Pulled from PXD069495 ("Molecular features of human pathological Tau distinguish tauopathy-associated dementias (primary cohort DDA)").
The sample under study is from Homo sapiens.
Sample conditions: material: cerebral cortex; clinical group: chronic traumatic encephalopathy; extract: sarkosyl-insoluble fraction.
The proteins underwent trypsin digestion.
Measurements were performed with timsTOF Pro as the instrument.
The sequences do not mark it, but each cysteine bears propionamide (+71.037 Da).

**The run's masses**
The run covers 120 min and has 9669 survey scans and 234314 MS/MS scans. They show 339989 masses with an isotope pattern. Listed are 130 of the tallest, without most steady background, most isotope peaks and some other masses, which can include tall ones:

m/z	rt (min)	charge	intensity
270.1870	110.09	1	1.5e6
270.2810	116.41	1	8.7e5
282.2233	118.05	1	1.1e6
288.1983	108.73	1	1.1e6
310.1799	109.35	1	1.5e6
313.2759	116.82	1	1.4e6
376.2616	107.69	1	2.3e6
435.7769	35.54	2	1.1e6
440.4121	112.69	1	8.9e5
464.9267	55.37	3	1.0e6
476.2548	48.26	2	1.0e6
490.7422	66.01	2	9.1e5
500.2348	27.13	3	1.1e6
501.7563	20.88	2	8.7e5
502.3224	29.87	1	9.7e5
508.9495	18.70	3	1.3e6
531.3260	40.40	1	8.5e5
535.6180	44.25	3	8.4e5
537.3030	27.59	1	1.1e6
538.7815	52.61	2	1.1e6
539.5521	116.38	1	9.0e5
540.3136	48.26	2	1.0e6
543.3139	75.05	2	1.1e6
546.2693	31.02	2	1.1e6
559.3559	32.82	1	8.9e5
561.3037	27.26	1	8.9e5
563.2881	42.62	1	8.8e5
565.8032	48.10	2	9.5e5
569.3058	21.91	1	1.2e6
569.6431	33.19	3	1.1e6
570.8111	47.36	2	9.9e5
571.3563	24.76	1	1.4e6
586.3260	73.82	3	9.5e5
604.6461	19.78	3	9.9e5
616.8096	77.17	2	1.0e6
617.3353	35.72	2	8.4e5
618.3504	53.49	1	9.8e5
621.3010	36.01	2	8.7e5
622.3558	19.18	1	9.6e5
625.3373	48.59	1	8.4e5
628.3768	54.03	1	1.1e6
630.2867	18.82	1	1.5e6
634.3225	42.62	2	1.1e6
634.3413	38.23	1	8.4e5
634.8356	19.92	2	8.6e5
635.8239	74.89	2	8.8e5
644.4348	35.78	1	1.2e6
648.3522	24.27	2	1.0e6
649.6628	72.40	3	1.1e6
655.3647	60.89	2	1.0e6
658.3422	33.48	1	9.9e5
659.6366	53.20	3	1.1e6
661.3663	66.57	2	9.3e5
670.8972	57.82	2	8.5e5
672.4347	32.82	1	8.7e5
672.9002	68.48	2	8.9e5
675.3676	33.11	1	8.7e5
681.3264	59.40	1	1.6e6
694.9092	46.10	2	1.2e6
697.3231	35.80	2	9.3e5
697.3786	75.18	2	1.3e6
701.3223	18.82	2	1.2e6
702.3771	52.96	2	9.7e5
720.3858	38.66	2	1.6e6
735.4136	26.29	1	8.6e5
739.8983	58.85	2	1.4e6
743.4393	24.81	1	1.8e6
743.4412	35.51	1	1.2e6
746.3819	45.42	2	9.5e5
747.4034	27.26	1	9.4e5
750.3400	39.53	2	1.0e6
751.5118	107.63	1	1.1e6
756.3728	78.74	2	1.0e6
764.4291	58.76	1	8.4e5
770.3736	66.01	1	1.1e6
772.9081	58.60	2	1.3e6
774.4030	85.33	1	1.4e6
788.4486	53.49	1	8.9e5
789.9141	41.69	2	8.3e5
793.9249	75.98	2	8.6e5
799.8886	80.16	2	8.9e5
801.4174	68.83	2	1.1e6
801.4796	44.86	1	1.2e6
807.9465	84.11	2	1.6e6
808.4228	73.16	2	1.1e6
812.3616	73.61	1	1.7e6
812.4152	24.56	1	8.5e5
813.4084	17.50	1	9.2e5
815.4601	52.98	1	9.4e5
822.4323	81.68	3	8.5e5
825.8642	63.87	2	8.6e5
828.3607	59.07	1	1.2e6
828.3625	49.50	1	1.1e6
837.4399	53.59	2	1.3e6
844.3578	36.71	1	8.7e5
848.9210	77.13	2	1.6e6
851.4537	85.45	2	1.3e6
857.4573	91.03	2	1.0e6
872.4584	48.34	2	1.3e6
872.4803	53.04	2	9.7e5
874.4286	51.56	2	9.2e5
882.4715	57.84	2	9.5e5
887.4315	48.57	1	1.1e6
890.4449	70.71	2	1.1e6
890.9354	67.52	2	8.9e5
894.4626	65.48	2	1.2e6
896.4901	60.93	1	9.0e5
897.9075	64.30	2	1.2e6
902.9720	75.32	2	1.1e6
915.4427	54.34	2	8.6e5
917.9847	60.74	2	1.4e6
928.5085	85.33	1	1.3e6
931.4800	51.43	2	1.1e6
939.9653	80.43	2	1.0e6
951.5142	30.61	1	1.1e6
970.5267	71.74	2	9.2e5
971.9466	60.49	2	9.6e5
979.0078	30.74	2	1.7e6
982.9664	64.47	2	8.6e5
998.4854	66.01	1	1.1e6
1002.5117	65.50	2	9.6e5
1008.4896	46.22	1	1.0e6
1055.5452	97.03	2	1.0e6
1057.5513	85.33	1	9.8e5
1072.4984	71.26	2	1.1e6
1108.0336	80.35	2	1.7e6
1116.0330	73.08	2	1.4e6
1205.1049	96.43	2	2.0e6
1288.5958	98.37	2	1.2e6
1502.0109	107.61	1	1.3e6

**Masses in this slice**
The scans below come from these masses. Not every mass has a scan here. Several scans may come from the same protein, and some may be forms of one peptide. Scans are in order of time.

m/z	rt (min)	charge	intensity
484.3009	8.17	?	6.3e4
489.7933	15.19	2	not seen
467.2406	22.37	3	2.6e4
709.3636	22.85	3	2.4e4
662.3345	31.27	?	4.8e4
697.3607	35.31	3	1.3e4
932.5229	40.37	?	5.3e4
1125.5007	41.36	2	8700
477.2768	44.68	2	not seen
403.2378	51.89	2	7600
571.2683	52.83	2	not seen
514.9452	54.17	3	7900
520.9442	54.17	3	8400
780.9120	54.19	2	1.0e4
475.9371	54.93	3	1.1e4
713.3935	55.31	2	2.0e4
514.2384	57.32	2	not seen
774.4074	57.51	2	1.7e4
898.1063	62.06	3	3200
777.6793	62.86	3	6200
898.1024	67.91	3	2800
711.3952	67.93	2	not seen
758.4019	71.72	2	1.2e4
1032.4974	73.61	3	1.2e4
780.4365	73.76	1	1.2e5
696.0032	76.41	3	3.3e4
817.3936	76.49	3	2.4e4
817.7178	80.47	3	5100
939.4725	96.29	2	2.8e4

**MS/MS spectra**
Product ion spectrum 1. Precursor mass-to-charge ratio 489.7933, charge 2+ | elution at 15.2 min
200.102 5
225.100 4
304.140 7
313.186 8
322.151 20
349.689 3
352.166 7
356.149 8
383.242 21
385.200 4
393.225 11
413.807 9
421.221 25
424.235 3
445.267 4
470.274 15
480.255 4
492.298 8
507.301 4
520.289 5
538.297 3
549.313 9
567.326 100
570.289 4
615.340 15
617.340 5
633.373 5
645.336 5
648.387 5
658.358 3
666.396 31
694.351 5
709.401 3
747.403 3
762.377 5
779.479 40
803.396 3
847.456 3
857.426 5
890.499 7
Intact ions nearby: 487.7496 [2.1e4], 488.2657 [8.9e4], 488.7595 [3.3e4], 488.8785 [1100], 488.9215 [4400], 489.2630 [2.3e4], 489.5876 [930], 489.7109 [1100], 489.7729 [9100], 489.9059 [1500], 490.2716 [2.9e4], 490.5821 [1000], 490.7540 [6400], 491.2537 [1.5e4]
Interpretation: AQLVPSHVK, probability 99%
Fragment ions:
200.102 → b(2)
225.100 → SH internal
304.140 → PSH-18 internal
313.186 → b(3)
322.151 → PSH internal
383.242 → y(3)
421.221 → VPSH internal
445.267 → y(8)-18^2
470.274 → y(4)
549.313 → y(5)-18
567.326 → y(5)
648.387 → y(6)-18
666.396 → y(6)
779.479 → y(7)
890.499 → y(8)-17

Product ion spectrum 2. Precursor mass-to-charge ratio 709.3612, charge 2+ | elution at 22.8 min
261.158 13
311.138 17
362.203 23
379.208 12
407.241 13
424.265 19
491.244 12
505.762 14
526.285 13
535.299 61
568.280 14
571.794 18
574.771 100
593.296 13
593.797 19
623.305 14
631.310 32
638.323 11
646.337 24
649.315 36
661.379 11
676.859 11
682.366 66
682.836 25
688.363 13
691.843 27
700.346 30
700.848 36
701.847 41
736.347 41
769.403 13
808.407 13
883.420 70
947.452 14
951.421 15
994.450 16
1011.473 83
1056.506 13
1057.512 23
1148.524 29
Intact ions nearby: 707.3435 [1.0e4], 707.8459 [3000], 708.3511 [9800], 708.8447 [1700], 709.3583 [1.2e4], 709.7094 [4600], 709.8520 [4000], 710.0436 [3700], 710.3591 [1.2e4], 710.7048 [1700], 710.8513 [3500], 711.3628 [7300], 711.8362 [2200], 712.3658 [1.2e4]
Interpretation: GVLHQFSGTETNK, probability 99%
Fragment ions:
261.158 → y(2)
362.203 → y(3)
379.208 → LHQ internal
407.241 → b(4)
491.244 → y(4)
535.299 → b(5)
574.771 → y(10)^2
631.310 → y(11)^2
649.315 → y(6)
682.366 → b(6)
700.346 → precursor-18^2
700.848 → precursor-17^2
736.347 → y(7)
769.403 → b(7)
808.407 → b(8)-18
883.420 → y(8)
994.450 → y(9)-17
1011.473 → y(9)
1056.506 → b(10)
1148.524 → y(10)

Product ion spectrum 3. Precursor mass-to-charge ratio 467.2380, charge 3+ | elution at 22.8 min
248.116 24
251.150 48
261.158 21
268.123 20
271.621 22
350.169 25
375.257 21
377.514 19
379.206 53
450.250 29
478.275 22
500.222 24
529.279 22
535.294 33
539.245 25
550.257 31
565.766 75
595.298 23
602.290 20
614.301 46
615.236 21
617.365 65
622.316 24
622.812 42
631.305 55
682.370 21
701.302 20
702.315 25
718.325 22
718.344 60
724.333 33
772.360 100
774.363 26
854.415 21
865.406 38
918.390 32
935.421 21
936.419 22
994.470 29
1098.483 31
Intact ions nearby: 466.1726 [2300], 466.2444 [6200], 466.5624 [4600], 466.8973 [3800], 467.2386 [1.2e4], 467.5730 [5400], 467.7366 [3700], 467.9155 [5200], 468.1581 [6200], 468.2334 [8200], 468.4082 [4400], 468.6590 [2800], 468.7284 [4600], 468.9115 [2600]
Interpretation: GVLHQFSGTET[Dehydrated]NK, probability 35%; or GVLHQFSGT[Dehydrated]ETNK, probability 35%; or GVLHQFSGTE[Dehydrated]TNK, probability 15%
The site of the modification is ambiguous.
Fragment ions for the first candidate:
261.158 → y(2)
377.514 → y(10)^3
478.275 → VLHQ internal
535.294 → b(5)
565.766 → y(10)^2
622.316 → y(11)^2
631.305 → y(6)
682.370 → b(6)
701.302 → y(7)-17
718.344 → y(7)
865.406 → y(8)

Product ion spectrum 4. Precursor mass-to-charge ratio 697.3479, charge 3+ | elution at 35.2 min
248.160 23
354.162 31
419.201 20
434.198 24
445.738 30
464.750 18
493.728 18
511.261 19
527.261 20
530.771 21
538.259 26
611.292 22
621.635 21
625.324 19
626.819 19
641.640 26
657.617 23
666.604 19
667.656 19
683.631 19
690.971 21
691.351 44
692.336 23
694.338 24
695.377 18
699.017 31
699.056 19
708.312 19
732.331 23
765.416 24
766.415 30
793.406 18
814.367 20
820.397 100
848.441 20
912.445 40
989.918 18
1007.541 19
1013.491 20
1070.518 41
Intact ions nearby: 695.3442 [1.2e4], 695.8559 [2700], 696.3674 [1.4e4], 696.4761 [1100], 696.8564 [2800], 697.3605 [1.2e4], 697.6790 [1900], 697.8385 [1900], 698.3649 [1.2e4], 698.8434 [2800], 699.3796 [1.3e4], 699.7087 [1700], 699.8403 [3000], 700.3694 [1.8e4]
Interpretation: LPHSGEAQLSGTM[Oxidation]AM[Oxidation]TVVTK, probability 90%
Fragment ions:
248.160 → y(2)
626.819 → y(12)-18^2
691.351 → precursor-18^3
692.336 → b(7)
765.416 → y(7)
814.367 → b(16)-17^2
820.397 → b(8)
912.445 → y(8)
1013.491 → y(9)
1070.518 → y(10)

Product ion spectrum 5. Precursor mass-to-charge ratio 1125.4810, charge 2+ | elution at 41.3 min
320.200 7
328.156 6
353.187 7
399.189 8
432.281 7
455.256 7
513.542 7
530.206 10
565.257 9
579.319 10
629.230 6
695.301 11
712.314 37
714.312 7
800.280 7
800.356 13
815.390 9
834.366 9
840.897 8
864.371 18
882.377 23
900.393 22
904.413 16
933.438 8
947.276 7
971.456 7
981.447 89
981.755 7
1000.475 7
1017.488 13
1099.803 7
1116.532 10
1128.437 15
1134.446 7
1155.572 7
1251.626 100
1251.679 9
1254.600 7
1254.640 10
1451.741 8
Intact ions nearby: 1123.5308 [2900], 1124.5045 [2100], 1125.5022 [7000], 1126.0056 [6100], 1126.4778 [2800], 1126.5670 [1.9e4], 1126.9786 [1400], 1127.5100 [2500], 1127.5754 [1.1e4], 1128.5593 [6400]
Interpretation: [Acetyl]-ADVEDGEETCALASHSGSSGSK, probability 60%
Fragment ions:
328.156 → b(3)
629.230 → b(6)
904.413 → y(10)
1000.475 → y(11)-17
1017.488 → y(11)

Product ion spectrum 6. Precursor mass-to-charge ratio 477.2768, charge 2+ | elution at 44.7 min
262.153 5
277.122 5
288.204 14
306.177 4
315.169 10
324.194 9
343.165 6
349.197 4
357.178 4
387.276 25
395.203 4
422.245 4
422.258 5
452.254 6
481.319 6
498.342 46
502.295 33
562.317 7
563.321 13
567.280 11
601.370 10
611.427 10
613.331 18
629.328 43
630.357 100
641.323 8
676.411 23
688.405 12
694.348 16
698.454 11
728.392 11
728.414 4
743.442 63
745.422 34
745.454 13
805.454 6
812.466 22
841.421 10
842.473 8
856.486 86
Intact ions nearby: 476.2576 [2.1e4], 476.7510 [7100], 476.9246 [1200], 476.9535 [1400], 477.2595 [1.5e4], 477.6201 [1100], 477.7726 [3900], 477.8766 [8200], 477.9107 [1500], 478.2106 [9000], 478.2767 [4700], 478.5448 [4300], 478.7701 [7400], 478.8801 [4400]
Interpretation: N[Ammonia-loss]LLQDVLR, probability 75%
Fragment ions:
288.204 → y(2)
306.177 → b(3)-18
324.194 → b(3)
343.165 → QDV internal
357.178 → LQD internal
387.276 → y(3)
452.254 → b(4)
502.295 → y(4)
567.280 → b(5)
613.331 → y(5)-17
630.357 → y(5)
743.442 → y(6)

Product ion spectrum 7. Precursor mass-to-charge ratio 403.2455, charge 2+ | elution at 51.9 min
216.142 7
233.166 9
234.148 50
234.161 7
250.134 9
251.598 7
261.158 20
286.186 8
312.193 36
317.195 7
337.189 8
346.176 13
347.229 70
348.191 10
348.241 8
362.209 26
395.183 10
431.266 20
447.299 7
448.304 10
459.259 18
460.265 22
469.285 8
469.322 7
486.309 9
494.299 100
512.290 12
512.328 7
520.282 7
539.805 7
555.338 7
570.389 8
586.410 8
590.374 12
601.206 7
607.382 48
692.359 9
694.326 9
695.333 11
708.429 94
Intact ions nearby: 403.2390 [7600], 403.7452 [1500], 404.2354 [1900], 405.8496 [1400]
Interpretation: PTIFLSK, probability 95%
Fragment ions:
233.166 → IF-28 internal
234.148 → y(2)
261.158 → IF internal
312.193 → b(3)
347.229 → y(3)
348.191 → FLS internal
362.209 → TIF internal
431.266 → a(4)
459.259 → b(4)
494.299 → y(4)
607.382 → y(5)
708.429 → y(6)

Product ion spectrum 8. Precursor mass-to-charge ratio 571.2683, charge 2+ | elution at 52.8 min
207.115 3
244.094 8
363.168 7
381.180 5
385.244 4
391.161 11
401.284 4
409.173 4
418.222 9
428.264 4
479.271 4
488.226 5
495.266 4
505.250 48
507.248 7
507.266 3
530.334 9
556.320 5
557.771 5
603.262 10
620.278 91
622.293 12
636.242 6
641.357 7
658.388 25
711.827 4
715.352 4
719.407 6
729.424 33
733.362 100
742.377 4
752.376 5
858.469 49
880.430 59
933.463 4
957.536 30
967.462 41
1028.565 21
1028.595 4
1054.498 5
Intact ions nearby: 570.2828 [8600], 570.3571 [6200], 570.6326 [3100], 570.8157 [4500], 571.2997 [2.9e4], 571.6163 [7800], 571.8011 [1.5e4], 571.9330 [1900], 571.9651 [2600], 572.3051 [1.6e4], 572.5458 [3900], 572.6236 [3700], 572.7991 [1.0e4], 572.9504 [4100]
Interpretation: SSSFLDSGWR, probability 99%
Fragment ions:
244.094 → b(3)-18
391.161 → b(4)-18
409.173 → b(4)
418.222 → y(3)
488.226 → y(4)-17
505.250 → y(4)
620.278 → y(5)
715.352 → y(6)-18
733.362 → y(6)
880.430 → y(7)
967.462 → y(8)
1054.498 → y(9)

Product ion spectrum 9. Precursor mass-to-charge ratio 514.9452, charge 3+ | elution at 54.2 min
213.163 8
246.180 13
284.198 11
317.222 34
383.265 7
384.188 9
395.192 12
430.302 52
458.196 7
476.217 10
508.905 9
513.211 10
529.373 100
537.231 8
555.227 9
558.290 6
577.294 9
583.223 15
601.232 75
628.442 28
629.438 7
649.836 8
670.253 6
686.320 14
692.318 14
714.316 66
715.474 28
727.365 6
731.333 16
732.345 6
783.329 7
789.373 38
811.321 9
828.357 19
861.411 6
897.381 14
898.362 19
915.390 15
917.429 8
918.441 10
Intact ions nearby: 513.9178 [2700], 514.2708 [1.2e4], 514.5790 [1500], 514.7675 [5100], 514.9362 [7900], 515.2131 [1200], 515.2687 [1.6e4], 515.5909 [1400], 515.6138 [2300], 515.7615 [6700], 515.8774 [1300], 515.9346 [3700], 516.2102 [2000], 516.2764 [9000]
Interpretation: [Glu->pyro-Glu]-EMDKDLNSVVIAVK, probability 70%
Fragment ions:
213.163 → VI internal
246.180 → y(2)
284.198 → VIA internal
317.222 → y(3)
383.265 → VVIA internal
430.302 → y(4)
458.196 → b(8)^2
529.373 → y(5)
583.223 → b(5)-18
601.232 → b(5)
628.442 → y(6)
686.320 → a(6)
714.316 → b(6)
715.474 → y(7)
828.357 → b(7)
897.381 → b(8)-18
898.362 → b(8)-17
915.390 → b(8)

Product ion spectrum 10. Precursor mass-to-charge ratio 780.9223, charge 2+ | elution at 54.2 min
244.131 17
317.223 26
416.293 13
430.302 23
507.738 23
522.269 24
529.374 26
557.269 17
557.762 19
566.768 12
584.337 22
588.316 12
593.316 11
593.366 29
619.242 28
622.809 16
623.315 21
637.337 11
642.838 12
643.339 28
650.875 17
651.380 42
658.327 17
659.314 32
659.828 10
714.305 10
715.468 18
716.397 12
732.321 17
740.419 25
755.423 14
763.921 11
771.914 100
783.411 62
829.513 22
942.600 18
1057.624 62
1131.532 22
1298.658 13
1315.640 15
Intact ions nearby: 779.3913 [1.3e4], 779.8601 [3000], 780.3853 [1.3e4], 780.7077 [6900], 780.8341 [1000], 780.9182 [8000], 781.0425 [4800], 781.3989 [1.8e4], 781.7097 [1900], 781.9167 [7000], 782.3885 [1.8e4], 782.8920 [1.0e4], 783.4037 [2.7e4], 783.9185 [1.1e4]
Interpretation: EMDKDLNSVVIAVK, probability 99%
Fragment ions:
244.131 → DK internal
317.223 → y(3)
430.302 → y(4)
507.738 → b(9)-18^2
529.374 → y(5)
557.269 → b(10)-18^2
557.762 → b(10)-17^2
593.366 → y(11)^2
619.242 → b(5)
622.809 → b(11)^2
623.315 → b(11)^2 M+1
650.875 → y(12)^2
658.327 → b(12)^2
714.305 → b(6)-18
715.468 → y(7)
716.397 → y(13)^2
732.321 → b(6)
771.914 → precursor-18^2
829.513 → y(8)
942.600 → y(9)
1057.624 → y(10)
1131.532 → b(10)
1315.640 → b(12)

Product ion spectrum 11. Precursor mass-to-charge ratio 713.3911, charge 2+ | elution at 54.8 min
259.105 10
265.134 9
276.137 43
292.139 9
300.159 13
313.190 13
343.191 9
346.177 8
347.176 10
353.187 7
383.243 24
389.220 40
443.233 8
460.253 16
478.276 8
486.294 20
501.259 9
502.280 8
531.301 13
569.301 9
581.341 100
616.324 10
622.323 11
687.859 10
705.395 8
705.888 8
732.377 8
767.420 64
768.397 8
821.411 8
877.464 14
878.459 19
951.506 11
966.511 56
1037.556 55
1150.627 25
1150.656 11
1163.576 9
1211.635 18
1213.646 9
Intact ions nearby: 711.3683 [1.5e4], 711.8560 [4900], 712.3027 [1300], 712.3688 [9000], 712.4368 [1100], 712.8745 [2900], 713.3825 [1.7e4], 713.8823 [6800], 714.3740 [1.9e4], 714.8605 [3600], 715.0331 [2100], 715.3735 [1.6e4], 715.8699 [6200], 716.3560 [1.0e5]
Interpretation: FQLAAQWPTHVK, probability 99%
Fragment ions:
259.105 → b(2)-17
276.137 → b(2)
313.190 → QLA internal
383.243 → y(3)
389.220 → b(3)
443.233 → b(4)-17
460.253 → b(4)
531.301 → b(5)
581.341 → y(5)
767.420 → y(6)
877.464 → y(7)-18
878.459 → y(7)-17
966.511 → y(8)
1037.556 → y(9)
1150.627 → y(10)
1163.576 → b(10)-17

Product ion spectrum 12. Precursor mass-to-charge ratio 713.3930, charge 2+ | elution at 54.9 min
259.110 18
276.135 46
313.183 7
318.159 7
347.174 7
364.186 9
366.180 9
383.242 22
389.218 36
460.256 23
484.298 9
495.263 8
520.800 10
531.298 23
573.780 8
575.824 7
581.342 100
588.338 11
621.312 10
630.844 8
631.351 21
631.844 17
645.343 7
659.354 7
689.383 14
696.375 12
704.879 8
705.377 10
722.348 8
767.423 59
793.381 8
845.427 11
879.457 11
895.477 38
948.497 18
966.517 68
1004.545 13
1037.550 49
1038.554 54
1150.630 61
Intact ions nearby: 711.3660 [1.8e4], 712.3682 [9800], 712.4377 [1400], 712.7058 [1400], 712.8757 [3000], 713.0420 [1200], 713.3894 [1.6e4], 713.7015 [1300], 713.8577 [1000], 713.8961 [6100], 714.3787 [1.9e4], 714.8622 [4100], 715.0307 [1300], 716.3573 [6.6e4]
The same precursor as scan 11 and at about the same time. Recurring here: scan 11's b(4), b(5), y(3), y(5), y(6), y(8), y(9) and y(10).
Interpretation: FQLAAQWPTHVK, probability 99%
Fragment ions:
259.110 → b(2)-17
276.135 → b(2)
383.242 → y(3)
389.218 → b(3)
460.256 → b(4)
531.298 → b(5)
575.824 → y(10)^2
581.342 → y(5)
630.844 → y(11)-18^2
659.354 → b(6)
704.879 → precursor-17^2
705.377 → precursor-17^2 M+1
767.423 → y(6)
845.427 → b(7)
895.477 → y(7)
948.497 → y(8)-18
966.517 → y(8)
1037.550 → y(9)
1038.554 → y(9) M+1
1150.630 → y(10)

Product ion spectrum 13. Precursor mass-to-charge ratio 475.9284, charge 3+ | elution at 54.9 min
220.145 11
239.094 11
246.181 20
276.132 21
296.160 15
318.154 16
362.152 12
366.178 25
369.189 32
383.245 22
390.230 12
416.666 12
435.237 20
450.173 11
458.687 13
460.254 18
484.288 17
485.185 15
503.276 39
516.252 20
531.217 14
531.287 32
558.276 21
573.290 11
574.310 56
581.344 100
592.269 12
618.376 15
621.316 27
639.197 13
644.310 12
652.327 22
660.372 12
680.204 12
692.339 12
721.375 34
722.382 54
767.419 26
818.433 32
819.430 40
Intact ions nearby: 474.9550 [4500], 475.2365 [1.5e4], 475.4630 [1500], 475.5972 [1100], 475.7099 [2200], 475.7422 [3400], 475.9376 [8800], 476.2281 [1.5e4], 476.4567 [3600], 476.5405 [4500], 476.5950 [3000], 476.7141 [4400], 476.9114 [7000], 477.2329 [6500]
Same neutral mass as scan 11, at another charge and at about the same time. Recurring here: that scan's b(2), b(4), y(3), y(5) and y(6).
Interpretation: FQLAAQWPTHVK, probability 99%
Fragment ions:
246.181 → y(2)
276.132 → b(2)
383.245 → y(3)
435.237 → PTHV internal
460.254 → b(4)
484.288 → y(4)
531.287 → b(5)
581.344 → y(5)
767.419 → y(6)

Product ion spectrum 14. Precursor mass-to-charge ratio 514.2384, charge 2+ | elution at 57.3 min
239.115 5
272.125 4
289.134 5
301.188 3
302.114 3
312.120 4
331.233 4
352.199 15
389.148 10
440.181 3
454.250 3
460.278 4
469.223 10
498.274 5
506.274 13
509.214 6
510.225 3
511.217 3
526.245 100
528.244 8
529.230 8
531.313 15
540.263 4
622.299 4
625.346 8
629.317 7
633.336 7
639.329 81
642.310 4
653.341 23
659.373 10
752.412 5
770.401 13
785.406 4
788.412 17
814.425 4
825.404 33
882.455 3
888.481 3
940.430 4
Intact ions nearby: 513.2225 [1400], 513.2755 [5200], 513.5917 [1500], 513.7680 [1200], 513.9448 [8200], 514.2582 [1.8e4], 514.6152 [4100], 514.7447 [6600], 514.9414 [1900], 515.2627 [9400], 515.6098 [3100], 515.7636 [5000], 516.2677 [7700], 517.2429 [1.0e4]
Interpretation: SDWLGYMR, probability 99%
Fragment ions:
289.134 → y(2)-17
302.114 → DW internal
389.148 → b(3)
469.223 → y(3)
509.214 → y(4)-17
526.245 → y(4)
622.299 → y(5)-17
639.329 → y(5)
825.404 → y(6)
940.430 → y(7)

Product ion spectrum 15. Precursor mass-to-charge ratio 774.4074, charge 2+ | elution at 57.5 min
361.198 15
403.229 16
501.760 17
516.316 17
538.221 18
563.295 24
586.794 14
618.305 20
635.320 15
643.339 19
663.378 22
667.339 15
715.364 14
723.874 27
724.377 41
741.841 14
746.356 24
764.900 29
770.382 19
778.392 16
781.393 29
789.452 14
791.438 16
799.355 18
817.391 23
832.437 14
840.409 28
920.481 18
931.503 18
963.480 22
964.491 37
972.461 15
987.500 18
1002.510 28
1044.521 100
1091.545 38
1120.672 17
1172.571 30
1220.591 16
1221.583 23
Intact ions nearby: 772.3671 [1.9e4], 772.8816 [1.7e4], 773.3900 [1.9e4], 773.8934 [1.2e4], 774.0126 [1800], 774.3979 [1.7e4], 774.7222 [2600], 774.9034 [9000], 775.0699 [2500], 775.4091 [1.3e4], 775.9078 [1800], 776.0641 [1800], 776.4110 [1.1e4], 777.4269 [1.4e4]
Interpretation: YVLQGGLAQQEWR, probability 99%
Fragment ions:
361.198 → y(2)
586.794 → y(10)^2
618.305 → y(4)
643.339 → y(11)^2
746.356 → y(5)
817.391 → y(6)
987.500 → y(8)
1044.521 → y(9)
1172.571 → y(10)

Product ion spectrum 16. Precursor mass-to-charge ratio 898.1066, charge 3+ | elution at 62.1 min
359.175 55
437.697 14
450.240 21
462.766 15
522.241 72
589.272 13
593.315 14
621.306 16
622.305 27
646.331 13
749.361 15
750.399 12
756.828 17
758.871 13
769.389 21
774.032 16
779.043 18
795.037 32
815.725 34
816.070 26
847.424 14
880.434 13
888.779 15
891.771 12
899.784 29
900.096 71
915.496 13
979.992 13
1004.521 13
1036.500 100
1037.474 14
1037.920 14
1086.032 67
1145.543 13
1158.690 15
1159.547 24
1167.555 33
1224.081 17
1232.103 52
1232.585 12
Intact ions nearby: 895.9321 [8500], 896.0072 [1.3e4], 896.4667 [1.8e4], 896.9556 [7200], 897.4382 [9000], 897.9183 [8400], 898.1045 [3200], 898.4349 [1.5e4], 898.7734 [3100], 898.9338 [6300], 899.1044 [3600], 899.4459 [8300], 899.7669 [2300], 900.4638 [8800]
Interpretation: none found

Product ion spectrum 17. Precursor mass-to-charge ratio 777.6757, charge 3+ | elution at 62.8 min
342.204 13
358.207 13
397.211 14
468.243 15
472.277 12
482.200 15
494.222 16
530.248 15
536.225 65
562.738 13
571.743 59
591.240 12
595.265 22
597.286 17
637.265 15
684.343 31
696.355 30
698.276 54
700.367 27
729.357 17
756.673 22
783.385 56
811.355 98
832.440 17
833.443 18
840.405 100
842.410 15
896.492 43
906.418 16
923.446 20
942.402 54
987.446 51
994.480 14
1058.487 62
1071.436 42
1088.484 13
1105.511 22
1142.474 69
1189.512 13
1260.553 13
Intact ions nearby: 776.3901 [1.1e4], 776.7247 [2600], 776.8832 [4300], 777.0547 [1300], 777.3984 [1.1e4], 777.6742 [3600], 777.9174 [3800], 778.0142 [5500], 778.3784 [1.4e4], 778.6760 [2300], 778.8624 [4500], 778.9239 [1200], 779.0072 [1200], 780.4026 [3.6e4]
Interpretation: LEDFYRFSW[Oxidation]EDGM[Oxidation]TNGFGK, probability 40%
Fragment ions:
536.225 → y(10)^2
637.265 → y(11)^2
942.402 → y(9)
987.446 → y(16)^2
1058.487 → b(8)
1071.436 → y(10)
1260.553 → b(9)

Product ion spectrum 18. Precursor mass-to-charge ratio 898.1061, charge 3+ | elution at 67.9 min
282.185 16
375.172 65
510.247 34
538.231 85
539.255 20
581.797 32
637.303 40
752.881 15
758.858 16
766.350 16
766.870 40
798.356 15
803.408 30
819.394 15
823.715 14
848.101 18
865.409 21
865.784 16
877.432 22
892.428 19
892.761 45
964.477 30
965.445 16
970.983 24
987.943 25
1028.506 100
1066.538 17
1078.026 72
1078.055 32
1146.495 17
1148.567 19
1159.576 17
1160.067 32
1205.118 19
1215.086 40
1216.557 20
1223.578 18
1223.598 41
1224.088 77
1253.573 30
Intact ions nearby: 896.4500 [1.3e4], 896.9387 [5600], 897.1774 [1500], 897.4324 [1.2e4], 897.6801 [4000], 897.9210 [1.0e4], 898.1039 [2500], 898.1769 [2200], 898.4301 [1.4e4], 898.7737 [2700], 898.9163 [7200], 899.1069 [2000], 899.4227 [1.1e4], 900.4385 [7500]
Interpretation: VM[Oxidation]QYVN[Deamidated]GAATTHQLPVAEAMLTCR, probability 85%
Fragment ions:
375.172 → b(3)
538.231 → b(4)
637.303 → b(5)
766.350 → b(14)^2
892.428 → precursor-17^3
892.761 → precursor-17^3 M+1
964.477 → b(18)^2
965.445 → y(8)
970.983 → y(18)^2
1028.506 → y(19)^2
1078.026 → y(20)^2
1159.576 → y(21)^2
1215.086 → y(22)-17^2
1223.598 → y(22)^2

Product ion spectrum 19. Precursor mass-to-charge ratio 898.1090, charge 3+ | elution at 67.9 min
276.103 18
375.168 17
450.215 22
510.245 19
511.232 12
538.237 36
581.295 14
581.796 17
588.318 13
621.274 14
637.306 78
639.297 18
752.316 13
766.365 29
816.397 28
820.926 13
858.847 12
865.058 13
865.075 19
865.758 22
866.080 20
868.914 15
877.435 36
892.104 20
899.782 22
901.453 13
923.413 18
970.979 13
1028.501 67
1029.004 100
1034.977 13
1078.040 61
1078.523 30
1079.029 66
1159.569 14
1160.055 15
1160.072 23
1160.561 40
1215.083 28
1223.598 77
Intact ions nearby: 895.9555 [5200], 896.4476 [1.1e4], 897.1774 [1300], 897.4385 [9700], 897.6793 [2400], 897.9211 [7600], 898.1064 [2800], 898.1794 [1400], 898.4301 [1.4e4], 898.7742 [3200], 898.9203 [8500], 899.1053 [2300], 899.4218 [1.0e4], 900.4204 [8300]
Same precursor as scan 18 and at about the same time. The peaks in common include scan 18's b(4), b(5), b(14)^2, y(18)^2, y(19)^2, y(20)^2, y(21)^2 and y(22)^2.
Interpretation: VM[Oxidation]QYVN[Deamidated]GAATTHQLPVAEAMLTCR, probability 85%
Fragment ions:
276.103 → M[Oxidation]Q internal
375.168 → b(3)
450.215 → y(3)
538.237 → b(4)
581.295 → y(10)^2
581.796 → y(10)^2 M+1
637.306 → b(5)
752.316 → b(6)
766.365 → b(14)^2
820.926 → y(14)^2
865.075 → y(23)^3
892.104 → precursor-18^3
970.979 → y(18)^2
1028.501 → y(19)^2
1029.004 → y(19)^2 M+1
1078.040 → y(20)^2
1159.569 → y(21)^2
1160.072 → y(21)^2 M+1
1215.083 → y(22)-17^2
1223.598 → y(22)^2

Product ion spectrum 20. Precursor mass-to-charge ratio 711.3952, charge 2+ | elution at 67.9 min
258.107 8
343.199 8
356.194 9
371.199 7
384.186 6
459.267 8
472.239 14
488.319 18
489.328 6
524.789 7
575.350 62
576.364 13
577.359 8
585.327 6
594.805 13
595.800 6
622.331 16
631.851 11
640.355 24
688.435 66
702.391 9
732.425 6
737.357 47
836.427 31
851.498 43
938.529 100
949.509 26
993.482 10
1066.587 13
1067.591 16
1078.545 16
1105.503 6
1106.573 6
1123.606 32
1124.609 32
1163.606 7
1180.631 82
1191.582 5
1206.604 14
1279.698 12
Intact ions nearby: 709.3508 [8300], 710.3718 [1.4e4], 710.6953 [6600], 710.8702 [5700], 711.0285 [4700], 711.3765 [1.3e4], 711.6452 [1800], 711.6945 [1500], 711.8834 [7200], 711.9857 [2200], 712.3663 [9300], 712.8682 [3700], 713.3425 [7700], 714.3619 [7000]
Interpretation: AAVGGQSYLSSILR, probability 99%
Fragment ions:
356.194 → b(5)
488.319 → y(4)
524.789 → y(9)-18^2
575.350 → y(5)
640.355 → y(12)^2
688.435 → y(6)
702.391 → precursor-18^2
851.498 → y(7)
938.529 → y(8)
1066.587 → y(9)
1067.591 → y(9) M+1
1106.573 → y(10)-17
1123.606 → y(10)
1124.609 → y(10) M+1
1163.606 → y(11)-17
1180.631 → y(11)
1279.698 → y(12)

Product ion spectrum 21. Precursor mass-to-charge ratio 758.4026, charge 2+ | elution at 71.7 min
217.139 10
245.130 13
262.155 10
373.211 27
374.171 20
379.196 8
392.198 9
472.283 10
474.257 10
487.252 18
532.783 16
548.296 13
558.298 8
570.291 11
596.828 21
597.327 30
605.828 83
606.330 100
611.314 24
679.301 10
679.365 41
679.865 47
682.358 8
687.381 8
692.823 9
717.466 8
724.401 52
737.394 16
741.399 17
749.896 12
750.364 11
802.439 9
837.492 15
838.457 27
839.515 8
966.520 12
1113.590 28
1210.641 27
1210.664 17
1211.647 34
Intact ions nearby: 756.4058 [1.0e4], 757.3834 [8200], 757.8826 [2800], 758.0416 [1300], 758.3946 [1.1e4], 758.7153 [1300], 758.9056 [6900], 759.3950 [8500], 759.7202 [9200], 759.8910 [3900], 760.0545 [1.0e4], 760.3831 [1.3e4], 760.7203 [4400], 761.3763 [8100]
Interpretation: SAFPFELLHTPEK, probability 99%
Fragment ions:
245.130 → FP internal
373.211 → y(3)
374.171 → PFE internal
392.198 → FPF internal
474.257 → y(4)
487.252 → PFEL internal
548.296 → y(9)-18^2
596.828 → y(10)-18^2
597.327 → y(10)-18^2 M+1
605.828 → y(10)^2
606.330 → y(10)^2 M+1
611.314 → y(5)
679.301 → b(6)
679.365 → y(11)^2
679.865 → y(11)^2 M+1
724.401 → y(6)
737.394 → PFELLH internal
749.896 → precursor-17^2
837.492 → y(7)
966.520 → y(8)
1113.590 → y(9)
1210.641 → y(10)
1211.647 → y(10) M+1

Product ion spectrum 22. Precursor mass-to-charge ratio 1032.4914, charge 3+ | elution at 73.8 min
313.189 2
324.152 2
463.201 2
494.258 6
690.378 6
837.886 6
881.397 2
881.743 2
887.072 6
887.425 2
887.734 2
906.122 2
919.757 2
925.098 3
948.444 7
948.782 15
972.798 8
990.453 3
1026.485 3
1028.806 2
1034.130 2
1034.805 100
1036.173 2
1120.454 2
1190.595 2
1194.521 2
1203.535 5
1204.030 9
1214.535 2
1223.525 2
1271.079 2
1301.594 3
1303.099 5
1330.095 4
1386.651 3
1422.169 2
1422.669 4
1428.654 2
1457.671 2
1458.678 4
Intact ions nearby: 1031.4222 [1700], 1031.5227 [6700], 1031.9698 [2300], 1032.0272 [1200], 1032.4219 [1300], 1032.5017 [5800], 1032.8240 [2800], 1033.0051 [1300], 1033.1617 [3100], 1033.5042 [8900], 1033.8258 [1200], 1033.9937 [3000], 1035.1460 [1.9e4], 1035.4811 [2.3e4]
Interpretation: ESGYMHIQCTKPDTVGSALNDSPVGLAAY, probability 90%
Fragment ions:
324.152 → y(3)
494.258 → y(5)
690.378 → y(7)
881.397 → b(15)^2
1026.485 → precursor-18^3
1120.454 → b(9)
1190.595 → y(12)
1194.521 → b(22)-18^2
1203.535 → b(22)^2
1204.030 → b(22)^2 M+1
1301.594 → b(24)^2
1330.095 → b(25)^2
1386.651 → b(26)^2
1422.169 → b(27)^2
1422.669 → b(27)^2 M+1
1428.654 → b(12)-18
1457.671 → b(28)^2

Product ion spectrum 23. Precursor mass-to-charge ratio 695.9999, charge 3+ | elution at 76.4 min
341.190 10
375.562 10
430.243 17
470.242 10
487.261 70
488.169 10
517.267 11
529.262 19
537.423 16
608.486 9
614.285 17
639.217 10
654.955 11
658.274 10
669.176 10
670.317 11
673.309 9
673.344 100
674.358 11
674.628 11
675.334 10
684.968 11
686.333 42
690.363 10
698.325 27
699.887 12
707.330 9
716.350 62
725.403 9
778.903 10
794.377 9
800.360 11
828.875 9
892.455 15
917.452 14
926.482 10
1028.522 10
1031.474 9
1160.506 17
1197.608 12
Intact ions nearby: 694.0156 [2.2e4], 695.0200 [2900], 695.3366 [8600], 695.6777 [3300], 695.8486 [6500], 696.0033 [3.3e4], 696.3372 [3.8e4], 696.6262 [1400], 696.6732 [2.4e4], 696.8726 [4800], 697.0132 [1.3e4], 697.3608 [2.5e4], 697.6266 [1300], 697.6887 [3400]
Interpretation: DKEETLPLEDGWWGPGTR, probability 90%
Fragment ions:
430.243 → y(4)
470.242 → y(5)-17
487.261 → y(5)
614.285 → b(11)^2
673.344 → y(6)
698.325 → b(6)-18
707.330 → b(12)^2
716.350 → b(6)
800.360 → b(13)^2
828.875 → b(14)^2
926.482 → b(8)
1031.474 → y(9)
1160.506 → y(10)

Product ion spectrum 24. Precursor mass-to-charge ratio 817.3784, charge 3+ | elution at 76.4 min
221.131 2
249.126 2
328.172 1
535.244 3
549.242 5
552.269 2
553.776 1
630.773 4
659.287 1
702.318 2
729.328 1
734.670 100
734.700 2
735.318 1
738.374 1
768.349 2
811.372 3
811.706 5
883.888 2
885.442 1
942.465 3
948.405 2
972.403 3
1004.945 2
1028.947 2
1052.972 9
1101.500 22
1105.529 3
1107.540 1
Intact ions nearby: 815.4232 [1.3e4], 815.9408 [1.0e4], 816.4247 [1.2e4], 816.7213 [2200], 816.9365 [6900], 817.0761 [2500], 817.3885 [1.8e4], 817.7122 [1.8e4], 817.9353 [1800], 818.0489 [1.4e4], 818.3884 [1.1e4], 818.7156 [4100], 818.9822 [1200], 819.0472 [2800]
Interpretation: FTPPLEDSCFHYGFNSNYLK, probability 90%
Fragment ions:
221.131 → a(2)
249.126 → b(2)
702.318 → y(17)^3
734.670 → y(18)^3
738.374 → y(6)
768.349 → y(19)^3
811.372 → precursor-18^3
811.706 → precursor-17^3
885.442 → y(7)
942.465 → y(8)
948.405 → b(16)-18^2
1052.972 → y(17)^2
1101.500 → y(18)^2
1105.529 → y(9)

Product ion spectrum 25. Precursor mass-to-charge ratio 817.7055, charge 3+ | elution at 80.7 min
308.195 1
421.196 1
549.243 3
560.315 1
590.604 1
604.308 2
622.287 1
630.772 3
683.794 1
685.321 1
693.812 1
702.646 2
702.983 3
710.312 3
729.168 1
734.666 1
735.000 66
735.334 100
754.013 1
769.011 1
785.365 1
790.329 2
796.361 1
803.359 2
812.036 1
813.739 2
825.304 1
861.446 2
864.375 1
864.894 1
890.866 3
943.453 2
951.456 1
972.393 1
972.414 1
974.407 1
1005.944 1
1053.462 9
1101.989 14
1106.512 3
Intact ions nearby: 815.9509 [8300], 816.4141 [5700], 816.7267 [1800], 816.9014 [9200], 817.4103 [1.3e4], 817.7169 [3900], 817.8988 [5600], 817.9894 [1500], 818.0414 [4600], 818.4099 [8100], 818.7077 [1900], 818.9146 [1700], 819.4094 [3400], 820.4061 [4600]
Interpretation: FTPPLEDSCFHYGFN[Deamidated]SNYLK, probability 45%; or FTPPLEDSCFHYGFNSN[Deamidated]YLK, probability 35%
The site of the modification is ambiguous.
Fragment ions for the first candidate:
622.287 → y(10)^2
702.646 → y(17)^3
702.983 → y(17)^3 M+1
735.000 → y(18)^3
735.334 → y(18)^3 M+1
943.453 → y(8)
1053.462 → y(17)^2
1101.989 → y(18)^2
1106.512 → y(9)

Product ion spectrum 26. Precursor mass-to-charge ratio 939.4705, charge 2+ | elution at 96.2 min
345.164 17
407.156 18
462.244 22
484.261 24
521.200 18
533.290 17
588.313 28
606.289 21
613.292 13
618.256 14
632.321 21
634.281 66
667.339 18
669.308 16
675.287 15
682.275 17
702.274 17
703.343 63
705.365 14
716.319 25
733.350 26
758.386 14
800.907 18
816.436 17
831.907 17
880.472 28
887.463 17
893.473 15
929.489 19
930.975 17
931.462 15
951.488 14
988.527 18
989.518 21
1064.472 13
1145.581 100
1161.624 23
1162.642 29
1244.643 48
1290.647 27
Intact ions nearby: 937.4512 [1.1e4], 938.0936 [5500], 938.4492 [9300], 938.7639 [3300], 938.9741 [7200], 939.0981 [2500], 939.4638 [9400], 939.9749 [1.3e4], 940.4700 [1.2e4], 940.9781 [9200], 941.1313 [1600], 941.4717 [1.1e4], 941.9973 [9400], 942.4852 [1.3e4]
Interpretation: NYENLVDTLLDGVEQR, probability 99%
Fragment ions:
407.156 → b(3)
521.200 → b(4)
588.313 → y(5)
606.289 → a(5)
634.281 → b(5)
703.343 → y(6)
716.319 → b(6)-17
733.350 → b(6)
800.907 → y(14)^2
816.436 → y(7)
929.489 → y(8)
1145.581 → y(10)
1244.643 → y(11)

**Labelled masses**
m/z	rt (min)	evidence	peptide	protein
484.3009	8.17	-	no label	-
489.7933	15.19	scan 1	AQLVPSHVK	EPHX1
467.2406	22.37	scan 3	GVLHQFSGTET[Dehydrated]NK (site uncertain)	AK4
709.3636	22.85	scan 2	GVLHQFSGTETNK	AK4
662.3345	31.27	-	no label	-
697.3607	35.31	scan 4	LPHSGEAQLSGTM[Oxidation]AM[Oxidation]TVVTK	PACS1
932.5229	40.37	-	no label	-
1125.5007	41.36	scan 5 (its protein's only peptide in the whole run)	[Acetyl]-ADVEDGEETCALASHSGSSGSK (uncertain)	RNF7, if the peptide is right (rests on one peptide)
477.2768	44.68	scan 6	N[Ammonia-loss]LLQDVLR (uncertain)	FCSK, if the peptide is right
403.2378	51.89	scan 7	PTIFLSK	PACS1
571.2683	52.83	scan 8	SSSFLDSGWR	PACS1
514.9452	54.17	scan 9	[Glu->pyro-Glu]-EMDKDLNSVVIAVK (uncertain)	PACS1, if the peptide is right
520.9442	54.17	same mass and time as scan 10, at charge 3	EMDKDLNSVVIAVK	PACS1
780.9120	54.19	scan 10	EMDKDLNSVVIAVK	PACS1
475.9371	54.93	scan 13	FQLAAQWPTHVK	PACS1
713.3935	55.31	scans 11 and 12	FQLAAQWPTHVK	PACS1
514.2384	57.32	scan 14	SDWLGYMR	PACS1
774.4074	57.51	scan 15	YVLQGGLAQQEWR	PSME4
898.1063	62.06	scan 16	no label	-
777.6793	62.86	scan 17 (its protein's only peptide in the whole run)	LEDFYRFSW[Oxidation]EDGM[Oxidation]TNGFGK (only a guess)	BRPF3, if the peptide is right (rests on one peptide)
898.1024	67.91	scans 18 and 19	VM[Oxidation]QYVN[Deamidated]GAATTHQLPVAEAMLTCR	PACS1
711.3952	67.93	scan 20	AAVGGQSYLSSILR	PACS1
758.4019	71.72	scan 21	SAFPFELLHTPEK	EPHX1
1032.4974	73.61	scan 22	ESGYMHIQCTKPDTVGSALNDSPVGLAAY	EPHX1
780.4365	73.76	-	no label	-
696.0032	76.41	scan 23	DKEETLPLEDGWWGPGTR	EPHX1
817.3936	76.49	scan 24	FTPPLEDSCFHYGFNSNYLK	EPHX1
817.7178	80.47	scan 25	FTPPLEDSCFHYGFN[Deamidated]SNYLK (only a guess)	EPHX1, if the peptide is right
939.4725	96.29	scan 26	NYENLVDTLLDGVEQR	PSME4

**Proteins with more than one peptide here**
- Scans 1, 21, 22, 23 and 24: 5 peptides of Epoxide hydrolase 1 (EPHX1, P07099). These scans cover residues 22-39, 72-91, 236-244, 296-324 and 399-411 of its 455 residues. Scan 25 may belong here too.
- Scans 4, 7, 8, 10, 11, 12, 13, 14, 18, 19 and 20: 8 peptides of Phosphofurin acidic cluster sorting protein 1 (PACS1, Q6VY07). These scans cover residues 133-146, 627-640, 651-658, 681-690, 710-733, 861-880, 887-893 and 939-950 of its 963 residues. Scan 9 may belong here too.
- Scans 15 and 26: 2 peptides of Proteasome activator complex subunit 4 (PSME4, Q14997). These scans cover residues 1142-1157 and 1466-1478 of its 1843 residues.